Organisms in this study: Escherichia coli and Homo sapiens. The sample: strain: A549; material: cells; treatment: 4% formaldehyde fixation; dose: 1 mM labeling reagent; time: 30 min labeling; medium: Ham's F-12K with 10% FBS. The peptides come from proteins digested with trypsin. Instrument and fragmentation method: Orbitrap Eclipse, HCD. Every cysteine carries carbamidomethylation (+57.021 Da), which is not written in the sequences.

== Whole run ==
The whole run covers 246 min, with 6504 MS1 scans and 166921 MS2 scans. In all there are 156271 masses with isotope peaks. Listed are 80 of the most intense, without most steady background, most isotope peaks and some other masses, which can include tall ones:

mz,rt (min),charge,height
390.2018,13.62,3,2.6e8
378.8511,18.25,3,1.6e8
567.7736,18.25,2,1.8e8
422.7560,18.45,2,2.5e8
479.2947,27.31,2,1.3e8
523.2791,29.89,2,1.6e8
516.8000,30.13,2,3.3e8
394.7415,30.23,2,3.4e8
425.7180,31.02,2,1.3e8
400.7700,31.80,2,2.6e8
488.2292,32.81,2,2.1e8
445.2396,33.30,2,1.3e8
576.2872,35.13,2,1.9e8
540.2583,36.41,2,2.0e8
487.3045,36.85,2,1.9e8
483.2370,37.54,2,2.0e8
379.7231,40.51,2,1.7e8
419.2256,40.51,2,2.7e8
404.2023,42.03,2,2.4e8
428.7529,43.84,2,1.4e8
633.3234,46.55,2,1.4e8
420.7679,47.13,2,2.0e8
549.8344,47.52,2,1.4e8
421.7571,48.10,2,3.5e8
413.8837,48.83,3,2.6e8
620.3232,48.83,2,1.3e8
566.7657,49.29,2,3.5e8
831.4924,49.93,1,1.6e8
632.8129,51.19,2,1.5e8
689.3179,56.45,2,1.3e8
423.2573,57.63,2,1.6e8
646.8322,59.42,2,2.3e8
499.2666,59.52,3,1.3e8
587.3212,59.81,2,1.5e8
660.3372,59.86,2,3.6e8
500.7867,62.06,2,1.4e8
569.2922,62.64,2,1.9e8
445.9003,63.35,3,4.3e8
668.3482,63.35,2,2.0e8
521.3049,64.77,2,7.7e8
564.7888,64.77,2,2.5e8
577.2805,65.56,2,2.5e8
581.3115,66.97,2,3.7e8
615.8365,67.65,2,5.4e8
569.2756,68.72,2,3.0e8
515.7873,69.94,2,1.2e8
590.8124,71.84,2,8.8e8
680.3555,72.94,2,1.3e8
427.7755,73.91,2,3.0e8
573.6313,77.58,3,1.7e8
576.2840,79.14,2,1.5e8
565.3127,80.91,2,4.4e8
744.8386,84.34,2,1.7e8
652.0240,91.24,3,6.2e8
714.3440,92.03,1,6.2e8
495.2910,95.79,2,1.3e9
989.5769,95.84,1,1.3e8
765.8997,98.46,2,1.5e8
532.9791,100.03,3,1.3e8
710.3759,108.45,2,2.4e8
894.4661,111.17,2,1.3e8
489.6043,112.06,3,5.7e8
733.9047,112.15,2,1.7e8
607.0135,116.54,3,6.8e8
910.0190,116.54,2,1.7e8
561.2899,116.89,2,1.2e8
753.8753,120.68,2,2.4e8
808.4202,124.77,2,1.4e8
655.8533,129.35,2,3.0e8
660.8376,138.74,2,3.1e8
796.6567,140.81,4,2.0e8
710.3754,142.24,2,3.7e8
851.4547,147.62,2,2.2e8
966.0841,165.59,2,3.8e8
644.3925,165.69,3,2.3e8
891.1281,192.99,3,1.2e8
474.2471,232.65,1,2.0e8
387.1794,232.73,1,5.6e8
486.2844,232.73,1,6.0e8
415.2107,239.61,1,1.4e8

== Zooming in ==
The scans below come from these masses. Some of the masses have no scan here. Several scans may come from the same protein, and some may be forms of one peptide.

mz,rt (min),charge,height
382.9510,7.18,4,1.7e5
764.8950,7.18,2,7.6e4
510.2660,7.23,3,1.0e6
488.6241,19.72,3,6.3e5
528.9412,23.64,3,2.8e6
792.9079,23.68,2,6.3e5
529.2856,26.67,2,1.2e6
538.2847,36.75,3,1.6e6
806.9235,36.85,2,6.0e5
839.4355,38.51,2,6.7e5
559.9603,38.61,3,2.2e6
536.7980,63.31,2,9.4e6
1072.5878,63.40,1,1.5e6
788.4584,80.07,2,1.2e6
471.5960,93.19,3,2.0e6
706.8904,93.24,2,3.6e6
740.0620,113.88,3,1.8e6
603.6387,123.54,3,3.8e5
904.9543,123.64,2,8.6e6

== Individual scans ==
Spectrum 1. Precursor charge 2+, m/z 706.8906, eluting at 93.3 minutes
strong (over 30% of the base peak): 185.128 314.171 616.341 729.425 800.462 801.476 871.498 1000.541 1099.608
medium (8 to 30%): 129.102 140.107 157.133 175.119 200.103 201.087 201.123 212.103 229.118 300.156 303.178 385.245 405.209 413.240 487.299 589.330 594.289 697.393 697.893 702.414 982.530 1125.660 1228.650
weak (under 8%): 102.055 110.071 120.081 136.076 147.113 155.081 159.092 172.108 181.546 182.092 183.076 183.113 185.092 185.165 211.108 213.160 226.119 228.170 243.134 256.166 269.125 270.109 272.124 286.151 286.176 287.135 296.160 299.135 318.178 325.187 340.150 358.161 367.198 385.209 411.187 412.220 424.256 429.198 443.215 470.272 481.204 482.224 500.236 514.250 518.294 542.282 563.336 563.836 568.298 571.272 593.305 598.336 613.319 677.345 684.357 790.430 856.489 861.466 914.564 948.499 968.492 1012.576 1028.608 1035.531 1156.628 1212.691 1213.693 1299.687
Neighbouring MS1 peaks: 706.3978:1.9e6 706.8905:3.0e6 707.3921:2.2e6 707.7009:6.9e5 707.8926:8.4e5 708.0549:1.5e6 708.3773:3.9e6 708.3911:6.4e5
Annotation:
y1 +R	175.119
y2 +Q	303.178
y3 +K(prop)	487.299
y4 +E	616.341
y5 +L	729.425
y6 +A	800.462
y7 +A	871.498
y8 +E	1000.541
y9 +V	1099.608
y10 +E	1228.650
y11 +A	1299.687
b2 +LA	185.128
b3 +E	314.171
b4 +V	413.240
b5 +E	542.282
b6 +A	613.319
b7 +A	684.357
y2-NH3	286.151
y3-NH3	470.272
y4-H2O	598.336
y8-H2O	982.530
b3-H2O	296.160
a2	157.133
a3	286.176
a4	385.245
internal-AE-H2O	183.076
internal-AE	201.087
internal-EV-CO	201.123
internal-EV-H2O	211.108
internal-EV	229.118
internal-LE	243.134
internal-AAL	256.166
internal-EAA	272.124
internal-AEV	300.156
internal-EVE-H2O	340.150
internal-EVE	358.161
internal-EAAL	385.209
internal-AEVE	429.198
immonium E	102.055
Candidates:
  LAEVEAALEK(prop)QR: probable
Protein: Plectin (PLEC, Q15149)

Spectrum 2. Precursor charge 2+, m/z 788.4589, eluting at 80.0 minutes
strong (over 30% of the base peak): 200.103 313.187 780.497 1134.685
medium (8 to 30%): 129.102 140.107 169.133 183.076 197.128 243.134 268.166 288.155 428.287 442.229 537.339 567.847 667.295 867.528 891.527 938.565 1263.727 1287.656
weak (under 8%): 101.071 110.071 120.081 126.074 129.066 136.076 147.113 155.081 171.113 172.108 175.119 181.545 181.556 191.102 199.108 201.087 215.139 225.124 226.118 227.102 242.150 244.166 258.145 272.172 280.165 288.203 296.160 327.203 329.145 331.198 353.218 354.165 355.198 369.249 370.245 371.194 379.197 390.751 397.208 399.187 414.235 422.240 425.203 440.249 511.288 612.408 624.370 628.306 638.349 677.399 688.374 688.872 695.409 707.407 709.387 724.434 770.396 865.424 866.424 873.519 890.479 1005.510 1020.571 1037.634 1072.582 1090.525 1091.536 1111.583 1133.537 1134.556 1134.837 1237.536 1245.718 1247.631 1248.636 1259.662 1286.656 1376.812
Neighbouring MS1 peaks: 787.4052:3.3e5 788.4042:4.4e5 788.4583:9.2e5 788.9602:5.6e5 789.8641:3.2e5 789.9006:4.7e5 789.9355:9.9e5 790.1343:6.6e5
Annotation:
y1 +K	147.113
y2 +P	244.166
y3 +K(prop)	428.287
y4 +K(prop)	612.408
y6 +PA	780.497
y7 +S	867.528
y8 +A	938.565
y9 +V	1037.634
y10 +P	1134.685
y10++	567.847
y11 +E	1263.727
y12 +L	1376.812
b2 +AQ	200.103
b3 +L	313.187
b4 +E	442.229
b6 +PV	638.349
b7 +A	709.387
y1-H2O	129.102
y11-H2O	1245.718
b2-NH3	183.076
b3-NH3	296.160
b4-NH3	425.203
a2	172.108
a4	414.235
internal-PV-CO	169.133
internal-VA	171.113
internal-PV	197.128
internal-EP-CO	199.108
internal-LE-CO	215.139
internal-LE-H2O	225.124
internal-EP	227.102
internal-QL	242.150
internal-LE	243.134
internal-VAS	258.145
internal-PVA	268.166
internal-PAK(prop)	353.218
internal-PVAS	355.198
internal-K(prop)K(prop)	369.249
internal-QLE	371.194
internal-EPVA	397.208
internal-SPAK(prop)	440.249
internal-PAK(prop)K(prop)	537.339
immonium Q	101.071
Candidates:
  AQLEPVASPAK(prop)K(prop)PK: probable
Protein: Plectin (PLEC, Q15149)

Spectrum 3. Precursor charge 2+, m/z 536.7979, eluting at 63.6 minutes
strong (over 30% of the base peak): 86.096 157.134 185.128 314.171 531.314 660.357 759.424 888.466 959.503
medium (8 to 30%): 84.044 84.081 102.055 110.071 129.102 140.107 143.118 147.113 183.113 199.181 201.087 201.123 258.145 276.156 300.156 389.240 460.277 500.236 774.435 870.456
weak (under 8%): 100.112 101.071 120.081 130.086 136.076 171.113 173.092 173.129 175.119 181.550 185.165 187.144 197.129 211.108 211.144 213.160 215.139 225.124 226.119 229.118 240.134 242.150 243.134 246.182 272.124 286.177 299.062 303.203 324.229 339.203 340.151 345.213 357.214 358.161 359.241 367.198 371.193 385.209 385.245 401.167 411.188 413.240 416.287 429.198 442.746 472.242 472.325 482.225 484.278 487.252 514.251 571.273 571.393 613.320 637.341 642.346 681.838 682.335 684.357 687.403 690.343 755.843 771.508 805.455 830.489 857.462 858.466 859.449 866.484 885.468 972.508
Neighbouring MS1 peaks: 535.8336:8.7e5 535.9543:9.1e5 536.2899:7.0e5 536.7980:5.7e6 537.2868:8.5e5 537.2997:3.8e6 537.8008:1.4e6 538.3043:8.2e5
Relative to scan 1, the neutral mass is about 340.19 Da lighter. Recurring here: that scan's b2, b3, b4, b6 and b7. Shifted by that mass: that scan's y3 to 147.113 (y1 here), y4 to 276.156 (y2 here), y5 to 389.240 (y3 here), y6 to 460.277 (y4 here), y7 to 531.314 (y5 here).
Annotation:
y1 +K	147.113
y2 +E	276.156
y3 +L	389.240
y4 +A	460.277
y5 +A	531.314
y6 +E	660.357
y7 +V	759.424
y8 +E	888.466
y9 +A	959.503
b2 +LA	185.128
b3 +E	314.171
b4 +V	413.240
b6 +EA	613.320
b7 +A	684.357
y1-H2O	129.102
y1-NH3	130.086
y2-H2O	258.145
y6-H2O	642.346
y8-H2O	870.456
a2	157.134
a3	286.177
a4	385.245
internal-AE-CO	173.092
internal-AE	201.087
internal-EV-CO	201.123
internal-EV-H2O	211.108
internal-LE-CO	215.139
internal-LE-H2O	225.124
internal-EV	229.118
internal-LE	243.134
internal-EAA	272.124
internal-AEV	300.156
internal-EVE-H2O	340.151
internal-EVE	358.161
internal-VEAA	371.193
internal-EAAL	385.209
internal-AEVE	429.198
immonium E-H2O	84.044
immonium K-NH3	84.081
immonium L/I	86.096
immonium E	102.055
Candidates:
  LAEVEAALEK: confident
Protein: Plectin (PLEC, Q15149)

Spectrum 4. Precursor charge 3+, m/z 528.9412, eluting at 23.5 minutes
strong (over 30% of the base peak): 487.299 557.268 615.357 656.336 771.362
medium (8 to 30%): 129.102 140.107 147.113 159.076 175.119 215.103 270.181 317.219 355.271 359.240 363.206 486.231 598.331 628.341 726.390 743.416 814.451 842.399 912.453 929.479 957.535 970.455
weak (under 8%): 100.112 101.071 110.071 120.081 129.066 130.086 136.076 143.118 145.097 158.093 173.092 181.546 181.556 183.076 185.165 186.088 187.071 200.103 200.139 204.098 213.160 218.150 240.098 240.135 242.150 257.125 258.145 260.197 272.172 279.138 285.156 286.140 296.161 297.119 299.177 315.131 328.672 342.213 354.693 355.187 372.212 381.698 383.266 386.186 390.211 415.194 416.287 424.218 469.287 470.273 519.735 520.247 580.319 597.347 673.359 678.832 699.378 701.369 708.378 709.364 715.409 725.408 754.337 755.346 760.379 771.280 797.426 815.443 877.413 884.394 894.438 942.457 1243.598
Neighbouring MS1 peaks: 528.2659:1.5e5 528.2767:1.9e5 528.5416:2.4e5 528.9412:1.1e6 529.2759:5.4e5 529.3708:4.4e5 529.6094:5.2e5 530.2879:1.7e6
Annotation:
y1 +R	175.119
y2 +K(prop)	359.240
y3 +Q	487.299
y4 +Q	615.357
y5 +Q	743.416
y5++	372.212
y6 +A	814.451
y7 +D	929.479
b3 +REE	415.194
b4 +A	486.231
b5 +A	557.268
b5++	279.138
b6 +V	656.336
b6++	328.672
b7 +D	771.362
b7++	386.186
b8 +A	842.399
b9 +Q	970.455
y1-NH3	158.093
y2-NH3	342.213
y3-H2O	469.287
y3-NH3	470.273
y4-H2O	597.347
y4-NH3	598.331
y5-NH3	726.390
y6-NH3	797.426
y7-NH3	912.453
b7-NH3	754.337
a6	628.341
internal-DA-CO	159.076
internal-DA	187.071
internal-AQ	200.103
internal-VD	215.103
internal-AAV	242.150
internal-QQ	257.125
internal-AVD	286.140
internal-DAQ	315.131
immonium Q	101.071
Candidates:
  REEAAVDAQQQK(prop)R: probable
Protein: Plectin (PLEC, Q15149)

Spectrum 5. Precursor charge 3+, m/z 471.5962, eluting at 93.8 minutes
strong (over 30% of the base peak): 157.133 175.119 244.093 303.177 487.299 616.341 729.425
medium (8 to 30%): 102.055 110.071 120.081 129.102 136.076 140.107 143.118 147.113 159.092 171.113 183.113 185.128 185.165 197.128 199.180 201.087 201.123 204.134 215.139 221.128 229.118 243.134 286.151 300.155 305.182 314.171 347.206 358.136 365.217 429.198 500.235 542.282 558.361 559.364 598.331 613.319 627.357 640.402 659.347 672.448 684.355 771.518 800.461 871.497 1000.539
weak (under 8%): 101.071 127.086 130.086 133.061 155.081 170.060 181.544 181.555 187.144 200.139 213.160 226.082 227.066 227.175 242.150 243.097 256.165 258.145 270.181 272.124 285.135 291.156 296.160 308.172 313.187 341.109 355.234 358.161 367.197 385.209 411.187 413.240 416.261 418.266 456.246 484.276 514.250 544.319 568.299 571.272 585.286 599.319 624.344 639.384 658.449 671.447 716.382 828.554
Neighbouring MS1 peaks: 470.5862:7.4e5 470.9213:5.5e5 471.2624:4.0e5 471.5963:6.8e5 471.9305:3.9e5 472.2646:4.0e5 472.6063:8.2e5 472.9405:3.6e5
Same neutral mass as scan 1, in a different charge state and at about the same time. Recurring here: that scan's y1, y2, y3, y4, y5, y6, y7 and y8.
Annotation:
y1 +R	175.119
y2 +Q	303.177
y3 +K(prop)	487.299
y4 +E	616.341
y5 +L	729.425
y5++	365.217
y6 +A	800.461
y7 +A	871.497
y8 +E	1000.539
b2 +LA	185.128
b3 +E	314.171
b4 +V	413.240
b5 +E	542.282
b6 +A	613.319
b7 +A	684.355
y2-NH3	286.151
y4-H2O	598.331
y4-NH3	599.319
b3-H2O	296.160
a2	157.133
internal-AAL	256.165
internal-EAA	272.124
internal-AEV	300.155
internal-EVE	358.161
internal-EAAL	385.209
internal-AEVE	429.198
immonium Q	101.071
immonium E	102.055
Candidates:
  LAEVEAALEK(prop)QR: probable
Protein: Plectin (PLEC, Q15149)

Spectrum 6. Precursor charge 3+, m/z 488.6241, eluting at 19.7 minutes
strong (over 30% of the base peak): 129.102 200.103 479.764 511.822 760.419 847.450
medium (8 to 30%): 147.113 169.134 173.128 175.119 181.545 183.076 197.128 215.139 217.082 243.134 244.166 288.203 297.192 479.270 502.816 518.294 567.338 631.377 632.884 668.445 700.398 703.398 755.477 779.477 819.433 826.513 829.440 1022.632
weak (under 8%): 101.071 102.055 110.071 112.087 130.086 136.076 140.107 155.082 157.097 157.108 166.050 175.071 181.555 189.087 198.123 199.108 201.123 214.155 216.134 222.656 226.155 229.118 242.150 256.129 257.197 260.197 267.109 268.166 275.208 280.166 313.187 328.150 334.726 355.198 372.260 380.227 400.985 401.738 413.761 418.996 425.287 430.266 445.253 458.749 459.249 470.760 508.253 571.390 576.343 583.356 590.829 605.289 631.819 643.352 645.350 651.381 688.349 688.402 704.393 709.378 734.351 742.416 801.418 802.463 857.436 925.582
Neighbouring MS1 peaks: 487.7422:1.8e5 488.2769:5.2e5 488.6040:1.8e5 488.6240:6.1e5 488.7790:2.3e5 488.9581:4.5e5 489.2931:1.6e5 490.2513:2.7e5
Relative to scan 2, the neutral mass is about 112.05 Da lighter. The peaks in common include that scan's b2, b3, y1 and y2. Moved by the same mass: scan 2's y6 to 668.445, y7 to 755.477, y8 to 826.513, y9 to 925.582, y10 to 1022.632.
Annotation:
y1 +K	147.113
y2 +P	244.166
y3 +K	372.260
y5 +AK	571.390
y6 +P	668.445
y6++	334.726
y7 +S	755.477
y8 +A	826.513
y8++	413.761
y9 +V	925.582
y10 +P	1022.632
y10++	511.822
y11++ +E	576.343
y12++ +L	632.884
b2 +AQ	200.103
b3 +L	313.187
y1-H2O	129.102
y1-NH3	130.086
y2-H2O	226.155
y10-H2O++	502.816
y11-H2O++	567.338
y13-NH3++	688.402
b2-NH3	183.076
internal-ASP	256.129
internal-PVA	268.166
internal-PAK	297.192
internal-PVAS	355.198
internal-PAKK	425.287
immonium Q	101.071
immonium E	102.055
Candidates:
  AQLEPVASPAKKPK: confident
Protein: Plectin (PLEC, Q15149)

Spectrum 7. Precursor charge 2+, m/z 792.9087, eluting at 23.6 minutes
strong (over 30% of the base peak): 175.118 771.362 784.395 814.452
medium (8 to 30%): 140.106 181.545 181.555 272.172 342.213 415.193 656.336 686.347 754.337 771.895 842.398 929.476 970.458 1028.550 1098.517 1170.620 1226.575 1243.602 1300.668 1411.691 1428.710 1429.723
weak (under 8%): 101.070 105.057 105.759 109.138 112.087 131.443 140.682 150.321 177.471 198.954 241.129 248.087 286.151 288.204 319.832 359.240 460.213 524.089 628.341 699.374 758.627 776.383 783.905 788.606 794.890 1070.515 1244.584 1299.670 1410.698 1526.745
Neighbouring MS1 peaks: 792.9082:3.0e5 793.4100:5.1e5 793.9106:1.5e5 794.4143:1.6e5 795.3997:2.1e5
The same neutral mass as scan 4, at another charge and at about the same time. Recurring here: scan 4's b6, b7, b8, b9, y1, y2, y6 and y7.
Annotation:
y1 +R	175.118
y2 +K(prop)	359.240
y6	814.452
y7 +D	929.476
y8 +V	1028.550
y10 +AA	1170.620
y11 +E	1299.670
y12 +E	1428.710
b2 +RE	286.151
b3 +E	415.193
b6 +AAV	656.336
b7 +D	771.362
b8 +A	842.398
b9 +Q	970.458
b10 +Q	1098.517
b11 +Q	1226.575
b12 +K(prop)	1410.698
y2-NH3	342.213
y12-NH3	1411.691
b7-NH3	754.337
a6	628.341
a10	1070.515
parent-H2O++	783.905
parent-NH3++	784.395
immonium Q	101.070
immonium R-NH3	112.087
y12 isotope	1429.723
Candidates:
  REEAAVDAQQQK(prop)R: probable
Protein: Plectin (PLEC, Q15149)

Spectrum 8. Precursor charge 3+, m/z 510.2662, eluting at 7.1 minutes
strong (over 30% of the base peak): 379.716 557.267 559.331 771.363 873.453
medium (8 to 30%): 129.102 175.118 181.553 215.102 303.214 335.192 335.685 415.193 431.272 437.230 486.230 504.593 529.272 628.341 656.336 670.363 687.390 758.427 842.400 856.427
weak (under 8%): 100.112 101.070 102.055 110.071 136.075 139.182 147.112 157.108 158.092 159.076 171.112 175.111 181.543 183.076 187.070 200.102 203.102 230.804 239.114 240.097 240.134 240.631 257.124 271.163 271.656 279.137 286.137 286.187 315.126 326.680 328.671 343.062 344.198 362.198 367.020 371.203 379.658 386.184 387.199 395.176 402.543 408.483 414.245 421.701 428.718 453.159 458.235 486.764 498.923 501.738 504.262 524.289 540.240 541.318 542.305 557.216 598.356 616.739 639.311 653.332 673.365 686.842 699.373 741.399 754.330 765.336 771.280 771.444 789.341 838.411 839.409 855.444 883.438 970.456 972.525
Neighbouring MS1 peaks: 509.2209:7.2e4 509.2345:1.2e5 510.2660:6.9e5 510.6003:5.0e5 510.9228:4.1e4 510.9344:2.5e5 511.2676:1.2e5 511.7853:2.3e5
Relative to scan 4, the neutral mass is about 56.03 Da lighter. The peaks in common include that scan's b5++, b6, b6++, b7, b7++, b8, b9 and y1. Moved by the same mass, divided by the ion's charge: scan 4's y2 to 303.214, y3 to 431.272, y4 to 559.331, y5 to 687.390, y5++ to 344.198.
Annotation:
y1 +R	175.118
y2 +K	303.214
y3 +Q	431.272
y4 +Q	559.331
y5 +Q	687.390
y5++	344.198
y6 +A	758.427
y6++	379.716
y7 +D	873.453
y7++	437.230
y8 +V	972.525
y8++	486.764
y12++	686.842
b3 +REE	415.193
b4 +A	486.230
b5 +A	557.267
b5++	279.137
b6 +V	656.336
b6++	328.671
b7 +D	771.363
b7++	386.184
b8 +A	842.400
b8++	421.701
b9 +Q	970.456
y1-H2O	157.108
y1-NH3	158.092
y2-NH3	286.187
y3-NH3	414.245
y4-H2O	541.318
y4-NH3	542.305
y4-NH3++	271.656
y5-NH3	670.363
y5-NH3++	335.685
y6-NH3	741.399
y6-NH3++	371.203
y7-H2O	855.444
y7-NH3	856.427
y7-NH3++	428.718
b5-NH3	540.240
b6-NH3	639.311
b7-NH3	754.330
a3	387.199
a4	458.235
a5	529.272
a6	628.341
parent-H2O+++	504.262
parent-NH3+++	504.593
internal-DA-CO	159.076
internal-AV	171.112
internal-DA	187.070
internal-AQ	200.102
internal-VD	215.102
internal-QQ	257.124
internal-AVD	286.137
immonium Q	101.070
immonium E	102.055
Candidates:
  REEAAVDAQQQKR: confident
Protein: Plectin (PLEC, Q15149)

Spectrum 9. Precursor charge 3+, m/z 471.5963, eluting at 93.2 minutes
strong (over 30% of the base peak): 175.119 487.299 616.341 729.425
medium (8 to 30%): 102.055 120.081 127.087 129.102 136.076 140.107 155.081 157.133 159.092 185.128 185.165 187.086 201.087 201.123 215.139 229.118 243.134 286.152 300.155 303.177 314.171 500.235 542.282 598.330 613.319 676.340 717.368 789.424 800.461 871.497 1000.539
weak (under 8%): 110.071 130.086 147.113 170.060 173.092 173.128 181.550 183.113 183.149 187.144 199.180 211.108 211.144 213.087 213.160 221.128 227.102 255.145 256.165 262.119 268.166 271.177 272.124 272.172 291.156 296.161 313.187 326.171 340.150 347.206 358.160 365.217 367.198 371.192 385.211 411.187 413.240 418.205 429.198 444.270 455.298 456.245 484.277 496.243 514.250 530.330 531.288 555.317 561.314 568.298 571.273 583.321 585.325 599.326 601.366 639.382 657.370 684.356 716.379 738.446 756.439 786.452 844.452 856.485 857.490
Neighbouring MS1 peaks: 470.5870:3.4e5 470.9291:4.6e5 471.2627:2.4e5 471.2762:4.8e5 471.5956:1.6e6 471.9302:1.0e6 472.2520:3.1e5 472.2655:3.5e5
The same precursor as scan 5. Shared peaks include scan 5's y2, y3, y4, y5, y5++, y6, y7 and y8.
Annotation:
y1 +R	175.119
y2 +Q	303.177
y3 +K(prop)	487.299
y4 +E	616.341
y5 +L	729.425
y5++	365.217
y6 +A	800.461
y7 +A	871.497
y8 +E	1000.539
b2 +LA	185.128
b3 +E	314.171
b4 +V	413.240
b5 +E	542.282
b6 +A	613.319
b7 +A	684.356
y2-NH3	286.152
y4-H2O	598.330
b3-H2O	296.161
a2	157.133
a6	585.325
internal-AE-CO	173.092
internal-AE	201.087
internal-EV-CO	201.123
internal-EV-H2O	211.108
internal-LE-CO	215.139
internal-EV	229.118
internal-LE	243.134
internal-AAL	256.165
internal-EAA	272.124
internal-AEV	300.155
internal-K(prop)Q	313.187
internal-EVE-H2O	340.150
internal-EVE	358.160
internal-VEAA	371.192
internal-AEVE	429.198
internal-LEK(prop)Q	555.317
immonium E	102.055
Candidates:
  LAEVEAALEK(prop)QR: probable
Protein: Plectin (PLEC, Q15149)

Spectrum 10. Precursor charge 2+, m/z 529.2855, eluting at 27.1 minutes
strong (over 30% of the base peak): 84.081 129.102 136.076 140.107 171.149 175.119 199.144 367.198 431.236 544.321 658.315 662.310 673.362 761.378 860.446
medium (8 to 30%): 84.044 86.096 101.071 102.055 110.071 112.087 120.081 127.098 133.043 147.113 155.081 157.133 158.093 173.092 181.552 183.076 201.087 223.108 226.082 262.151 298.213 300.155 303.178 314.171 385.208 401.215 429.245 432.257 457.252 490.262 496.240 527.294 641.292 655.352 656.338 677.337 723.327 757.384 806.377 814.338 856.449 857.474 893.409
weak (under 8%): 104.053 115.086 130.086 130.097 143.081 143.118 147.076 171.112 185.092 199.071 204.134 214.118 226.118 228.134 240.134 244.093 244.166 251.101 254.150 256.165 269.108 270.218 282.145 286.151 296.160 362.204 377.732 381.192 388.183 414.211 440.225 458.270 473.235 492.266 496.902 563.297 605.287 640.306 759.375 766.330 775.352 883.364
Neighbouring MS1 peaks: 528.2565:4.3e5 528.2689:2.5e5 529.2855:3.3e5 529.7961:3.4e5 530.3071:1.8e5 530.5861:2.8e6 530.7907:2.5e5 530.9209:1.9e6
Annotation:
y1 +R	175.119
y2 +Q	303.178
y3 +Q	431.236
y4 +L	544.321
y5 +E	673.362
y6++ +K(prop)	429.245
b2 +EA	201.087
b3 +K(prop)	385.208
b5++ +EL	314.171
y1-NH3	158.093
y2-NH3	286.151
y3-NH3	414.211
y4-NH3	527.294
y5-H2O	655.352
y5-NH3	656.338
b2-H2O	183.076
b3-H2O	367.198
b4-H2O	496.240
a1	102.055
a2	173.092
immonium E-H2O	84.044
immonium L/I	86.096
immonium Q	101.071
immonium R-NH3	112.087
Candidates:
  EAK(prop)ELQQR: probable
Protein: Plectin (PLEC, Q15149)

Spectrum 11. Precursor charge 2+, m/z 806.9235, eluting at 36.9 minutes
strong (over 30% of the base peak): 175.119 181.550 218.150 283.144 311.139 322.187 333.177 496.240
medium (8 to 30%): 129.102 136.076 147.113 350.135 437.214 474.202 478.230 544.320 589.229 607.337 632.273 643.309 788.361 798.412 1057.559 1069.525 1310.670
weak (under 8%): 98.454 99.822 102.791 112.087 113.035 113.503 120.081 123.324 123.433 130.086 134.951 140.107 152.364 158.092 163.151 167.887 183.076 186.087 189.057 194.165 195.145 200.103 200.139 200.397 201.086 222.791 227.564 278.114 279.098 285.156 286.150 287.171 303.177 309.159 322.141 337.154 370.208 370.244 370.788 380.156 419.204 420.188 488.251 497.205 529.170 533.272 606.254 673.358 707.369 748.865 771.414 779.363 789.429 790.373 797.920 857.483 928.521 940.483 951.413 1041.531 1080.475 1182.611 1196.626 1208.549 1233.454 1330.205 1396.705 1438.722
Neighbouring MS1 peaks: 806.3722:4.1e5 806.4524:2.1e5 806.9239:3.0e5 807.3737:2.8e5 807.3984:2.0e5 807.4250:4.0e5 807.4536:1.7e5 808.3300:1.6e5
Against scan 10, the neutral mass is about 555.28 Da heavier. Shared peaks include scan 10's y1, y2, y4 and y5. Shifted by that mass: scan 10's b3 to 940.483 (b8 here).
Annotation:
y1 +R	175.119
y2 +Q	303.177
y4 +LQ	544.320
y5 +E	673.358
y6 +K(prop)	857.483
y7 +A	928.521
y8 +E	1057.559
y9++ +R	607.337
y11++ +AE	707.369
b2 +AQ	200.103
b8	940.483
b9 +E	1069.525
b10 +L	1182.611
b11 +Q	1310.670
b12 +Q	1438.722
y1-NH3	158.092
y2-NH3	286.150
y9-NH3	1196.626
y11-NH3	1396.705
b2-NH3	183.076
a9	1041.531
parent-H2O++	797.920
parent-NH3++	798.412
immonium R-NH3	112.087
Candidates:
  AQAEREAK(prop)ELQQR: probable
Protein: Plectin (PLEC, Q15149)

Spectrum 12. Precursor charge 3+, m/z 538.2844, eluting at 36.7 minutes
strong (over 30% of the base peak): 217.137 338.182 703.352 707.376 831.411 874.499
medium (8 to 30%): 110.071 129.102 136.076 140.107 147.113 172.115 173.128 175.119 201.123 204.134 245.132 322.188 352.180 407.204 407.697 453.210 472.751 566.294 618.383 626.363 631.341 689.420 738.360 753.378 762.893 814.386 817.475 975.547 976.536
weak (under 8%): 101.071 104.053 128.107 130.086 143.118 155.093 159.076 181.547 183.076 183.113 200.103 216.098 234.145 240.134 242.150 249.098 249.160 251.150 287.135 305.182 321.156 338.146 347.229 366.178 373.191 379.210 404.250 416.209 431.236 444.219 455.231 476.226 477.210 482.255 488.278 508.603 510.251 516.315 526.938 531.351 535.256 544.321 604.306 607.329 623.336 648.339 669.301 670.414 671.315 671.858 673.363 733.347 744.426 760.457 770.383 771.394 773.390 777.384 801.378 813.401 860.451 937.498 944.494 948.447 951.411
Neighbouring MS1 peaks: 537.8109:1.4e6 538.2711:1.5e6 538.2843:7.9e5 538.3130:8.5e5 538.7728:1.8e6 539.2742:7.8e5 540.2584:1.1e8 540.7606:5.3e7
Annotation:
y1 +R	175.119
y3 +QQ	431.236
y4 +L	544.321
y5 +E	673.363
y10++	671.858
y11++ +A	707.376
b2 +AQ	200.103
y12-NH3++	762.893
b2-NH3	183.076
immonium Q	101.071
Candidates:
  AQAEREAK(prop)ELQQR: unlikely
Protein: Plectin (PLEC, Q15149), if the peptide is right

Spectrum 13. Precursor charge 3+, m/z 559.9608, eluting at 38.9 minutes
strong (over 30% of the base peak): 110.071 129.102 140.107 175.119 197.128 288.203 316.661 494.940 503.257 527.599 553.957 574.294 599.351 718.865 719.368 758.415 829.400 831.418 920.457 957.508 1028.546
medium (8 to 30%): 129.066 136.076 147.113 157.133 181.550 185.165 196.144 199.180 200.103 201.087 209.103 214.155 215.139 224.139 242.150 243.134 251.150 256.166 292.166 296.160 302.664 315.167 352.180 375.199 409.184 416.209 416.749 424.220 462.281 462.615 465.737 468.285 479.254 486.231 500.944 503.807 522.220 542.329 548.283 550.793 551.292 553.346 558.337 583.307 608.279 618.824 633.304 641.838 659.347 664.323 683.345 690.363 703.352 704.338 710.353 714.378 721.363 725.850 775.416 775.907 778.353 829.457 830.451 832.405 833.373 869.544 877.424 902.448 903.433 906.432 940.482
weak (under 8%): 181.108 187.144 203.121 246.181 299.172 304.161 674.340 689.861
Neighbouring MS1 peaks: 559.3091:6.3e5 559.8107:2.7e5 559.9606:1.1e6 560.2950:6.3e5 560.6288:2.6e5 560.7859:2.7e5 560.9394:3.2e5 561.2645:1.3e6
Annotation:
y1 +R	175.119
y2 +E	304.161
y3 +A	375.199
y4 +Q	503.257
y5 +A	574.294
y6 +K(prop)	758.415
y7 +A	829.457
y8 +Q	957.508
y8++	479.254
y9 +A	1028.546
y10++ +H	583.307
y11++ +A	618.824
y12++ +E	683.345
y13++ +A	718.865
b2 +QL	242.150
b7	721.363
b9 +QA	920.457
y4-NH3	486.231
y8-NH3	940.482
y12-H2O++	674.340
y13-NH3++	710.353
b2-H2O	224.139
b3-NH3	296.160
b4-H2O	424.220
b6-NH3	633.304
b6-H2O++	316.661
b7-H2O	703.352
b7-NH3	704.338
b7-H2O++	352.180
b8-H2O	831.418
b8-H2O++	416.209
b9-H2O	902.448
b9-NH3	903.433
a2	214.155
parent-H2O+++	553.957
internal-AH-CO	181.108
internal-AQ	200.103
internal-AE	201.087
internal-AH	209.103
internal-AK(prop)	256.166
internal-AEAH	409.184
immonium H	110.071
y13++ isotope	719.368
Candidates:
  QLAEAHAQAK(prop)AQAER: probable
Protein: Plectin (PLEC, Q15149)

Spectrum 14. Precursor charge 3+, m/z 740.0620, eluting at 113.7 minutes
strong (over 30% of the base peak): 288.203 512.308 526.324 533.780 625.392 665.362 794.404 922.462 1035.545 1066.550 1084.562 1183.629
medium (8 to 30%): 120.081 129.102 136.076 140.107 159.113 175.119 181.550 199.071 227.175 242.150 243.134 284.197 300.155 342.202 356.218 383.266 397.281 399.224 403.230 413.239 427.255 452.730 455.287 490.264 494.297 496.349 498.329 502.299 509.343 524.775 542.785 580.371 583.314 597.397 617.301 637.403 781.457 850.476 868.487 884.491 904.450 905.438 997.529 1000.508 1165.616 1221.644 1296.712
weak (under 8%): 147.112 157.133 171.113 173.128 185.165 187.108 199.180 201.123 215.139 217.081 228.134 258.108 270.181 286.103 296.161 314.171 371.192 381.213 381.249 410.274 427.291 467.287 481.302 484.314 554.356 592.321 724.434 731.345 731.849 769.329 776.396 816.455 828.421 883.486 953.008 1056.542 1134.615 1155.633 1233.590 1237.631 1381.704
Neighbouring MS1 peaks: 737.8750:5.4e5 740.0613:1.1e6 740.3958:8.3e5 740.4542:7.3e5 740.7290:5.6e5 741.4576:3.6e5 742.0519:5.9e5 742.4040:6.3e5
Annotation:
y1 +R	175.119
y2 +L	288.203
y3 +D	403.230
y4 +V	502.299
y5 +Y	665.362
y6 +E	794.404
y7 +Q	922.462
y8 +I	1035.545
y9 +V	1134.615
y10 +S	1221.644
b3 +KPK(prop)	410.274
b4 +V	509.343
b5 +Q	637.403
b6 +S	724.434
b7 +G	781.457
b8 +S	868.487
b9 +E	997.529
b10 +S	1084.562
b10++	542.785
b11 +V	1183.629
b11++	592.321
b12 +I	1296.712
y6-H2O	776.396
y7-H2O	904.450
y7-NH3	905.438
y7-H2O++	452.730
b8-H2O	850.476
b9-H2O++	490.264
b10-H2O	1066.550
b10-H2O++	533.780
b11-H2O	1165.616
b11-H2O++	583.314
a11	1155.633
internal-SV-CO	159.113
internal-SV	187.108
internal-SE-H2O	199.071
internal-SE	217.081
internal-VQ	228.134
internal-IQ	242.150
internal-QE	258.108
internal-K(prop)V	284.197
internal-IQE	371.192
internal-PK(prop)V	381.249
immonium Y	136.076
Candidates:
  KPK(prop)VQSGSESVIQEYVDLR: probable
Protein: Plectin (PLEC, Q15149)

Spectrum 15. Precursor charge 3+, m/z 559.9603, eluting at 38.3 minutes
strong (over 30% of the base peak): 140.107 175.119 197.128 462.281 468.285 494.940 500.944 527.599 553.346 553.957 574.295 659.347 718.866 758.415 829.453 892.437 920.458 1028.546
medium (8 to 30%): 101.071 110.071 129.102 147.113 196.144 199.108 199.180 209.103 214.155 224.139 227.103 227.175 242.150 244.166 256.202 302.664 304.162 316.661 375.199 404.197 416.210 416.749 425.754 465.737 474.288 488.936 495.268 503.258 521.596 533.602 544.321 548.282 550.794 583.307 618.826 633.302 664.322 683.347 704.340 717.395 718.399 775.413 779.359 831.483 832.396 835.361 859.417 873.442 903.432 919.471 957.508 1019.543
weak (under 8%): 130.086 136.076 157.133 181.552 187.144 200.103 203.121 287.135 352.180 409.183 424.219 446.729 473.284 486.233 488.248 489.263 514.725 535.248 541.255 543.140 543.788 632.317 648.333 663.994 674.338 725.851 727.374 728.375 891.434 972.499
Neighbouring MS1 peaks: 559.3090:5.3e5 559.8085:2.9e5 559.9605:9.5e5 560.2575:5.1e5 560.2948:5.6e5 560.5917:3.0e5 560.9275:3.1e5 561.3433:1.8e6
Same precursor as scan 13. The peaks in common include that scan's y6, y7, y8, y9, y10++, y11++, y12++ and y13++.
Annotation:
y1 +R	175.119
y2 +E	304.162
y3 +A	375.199
y4 +Q	503.258
y5 +A	574.295
y6 +K(prop)	758.415
y7 +A	829.453
y8 +Q	957.508
y9 +A	1028.546
y10++ +H	583.307
y11++ +A	618.826
y12++ +E	683.347
y13++ +A	718.866
y14++ +L	775.413
b2 +QL	242.150
b9	920.458
y2-NH3	287.135
y4-NH3	486.233
y12-H2O++	674.338
b2-H2O	224.139
b4-H2O	424.219
b6-H2O	632.317
b6-NH3	633.302
b6-H2O++	316.661
b7-NH3	704.340
b7-H2O++	352.180
b8-NH3	832.396
b8-H2O++	416.210
b9-NH3	903.432
b10-H2O++	543.788
a1	101.071
a2	214.155
parent-H2O+++	553.957
internal-AEAH	409.183
immonium H	110.071
Candidates:
  QLAEAHAQAK(prop)AQAER: probable
Protein: Plectin (PLEC, Q15149)

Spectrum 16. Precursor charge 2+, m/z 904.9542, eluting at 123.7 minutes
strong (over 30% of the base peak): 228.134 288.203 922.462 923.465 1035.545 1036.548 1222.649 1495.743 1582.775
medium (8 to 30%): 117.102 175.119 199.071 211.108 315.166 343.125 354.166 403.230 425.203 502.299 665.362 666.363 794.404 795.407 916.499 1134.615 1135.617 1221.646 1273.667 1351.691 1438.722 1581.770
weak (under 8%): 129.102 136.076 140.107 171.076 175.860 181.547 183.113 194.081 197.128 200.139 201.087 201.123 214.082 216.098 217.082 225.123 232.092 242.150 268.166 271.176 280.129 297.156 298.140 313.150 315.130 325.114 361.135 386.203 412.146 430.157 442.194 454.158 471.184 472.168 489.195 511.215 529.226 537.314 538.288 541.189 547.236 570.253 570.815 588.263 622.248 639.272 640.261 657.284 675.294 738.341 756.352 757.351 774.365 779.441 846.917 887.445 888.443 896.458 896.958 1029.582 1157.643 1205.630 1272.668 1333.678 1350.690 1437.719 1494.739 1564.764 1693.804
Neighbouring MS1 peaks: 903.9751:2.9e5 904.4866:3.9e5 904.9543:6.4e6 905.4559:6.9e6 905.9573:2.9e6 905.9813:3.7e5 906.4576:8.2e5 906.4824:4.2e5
Relative to scan 14, this peptide measures about 409.27 Da lighter. Recurring here: that scan's y3, y4, y5, y6, y7, y8, y9 and y10. Shifted by that mass: that scan's b5 to 228.134 (b2 here), b6 to 315.166 (b3 here), b9 to 588.263 (b6 here), b10 to 675.294 (b7 here), b11 to 774.365 (b8 here).
Annotation:
y1 +R	175.119
y2 +L	288.203
y3 +D	403.230
y4 +V	502.299
y5 +Y	665.362
y6 +E	794.404
y7 +Q	922.462
y8 +I	1035.545
y9 +V	1134.615
y10 +S	1221.646
y11 +E	1350.690
y12 +S	1437.719
y13 +G	1494.739
y14 +S	1581.770
b2 +VQ	228.134
b3 +S	315.166
b6 +GSE	588.263
b7 +S	675.294
b8 +V	774.365
b9 +I	887.445
y2-NH3	271.176
y3-NH3	386.203
b2-NH3	211.108
b3-H2O	297.156
b3-NH3	298.140
b5-NH3	442.194
b6-H2O	570.253
b7-H2O	657.284
b8-H2O	756.352
a2	200.139
internal-SE-H2O	199.071
internal-SGS-H2O	214.082
internal-QS	216.098
internal-SE	217.082
internal-SGS	232.092
internal-IQ	242.150
internal-SGSE	361.135
immonium Y	136.076
Candidates:
  VQSGSESVIQEYVDLR: confident
Protein: Plectin (PLEC, Q15149)

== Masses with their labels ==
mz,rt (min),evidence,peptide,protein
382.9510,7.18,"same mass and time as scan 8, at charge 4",REEAAVDAQQQKR,PLEC
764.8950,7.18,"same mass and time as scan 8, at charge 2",REEAAVDAQQQKR,PLEC
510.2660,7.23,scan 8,REEAAVDAQQQKR,PLEC
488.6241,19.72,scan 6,AQLEPVASPAKKPK,PLEC
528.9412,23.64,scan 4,REEAAVDAQQQK(prop)R,PLEC
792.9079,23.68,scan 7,REEAAVDAQQQK(prop)R,PLEC
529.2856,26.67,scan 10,EAK(prop)ELQQR,PLEC
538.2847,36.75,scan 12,AQAEREAK(prop)ELQQR (only a guess),"PLEC, if the peptide is right"
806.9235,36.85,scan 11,AQAEREAK(prop)ELQQR,PLEC
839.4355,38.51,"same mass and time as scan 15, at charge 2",QLAEAHAQAK(prop)AQAER,PLEC
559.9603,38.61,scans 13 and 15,QLAEAHAQAK(prop)AQAER,PLEC
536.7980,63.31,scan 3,LAEVEAALEK,PLEC
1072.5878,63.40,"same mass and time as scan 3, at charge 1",LAEVEAALEK,PLEC
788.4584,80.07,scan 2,AQLEPVASPAK(prop)K(prop)PK,PLEC
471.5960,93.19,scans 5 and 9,LAEVEAALEK(prop)QR,PLEC
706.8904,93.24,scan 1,LAEVEAALEK(prop)QR,PLEC
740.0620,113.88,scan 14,KPK(prop)VQSGSESVIQEYVDLR,PLEC
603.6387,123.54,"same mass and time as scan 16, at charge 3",VQSGSESVIQEYVDLR,PLEC
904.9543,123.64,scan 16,VQSGSESVIQEYVDLR,PLEC

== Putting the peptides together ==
- Scans 1, 2, 3, 4, 5, 6, 7, 8, 9, 10, 11, 13, 14, 15 and 16: 9 peptides of Plectin (PLEC, Q15149). These scans cover residues 1428-1457, 1499-1533 and 1541-1553 of its 4684 residues. Scan 12 may belong here too.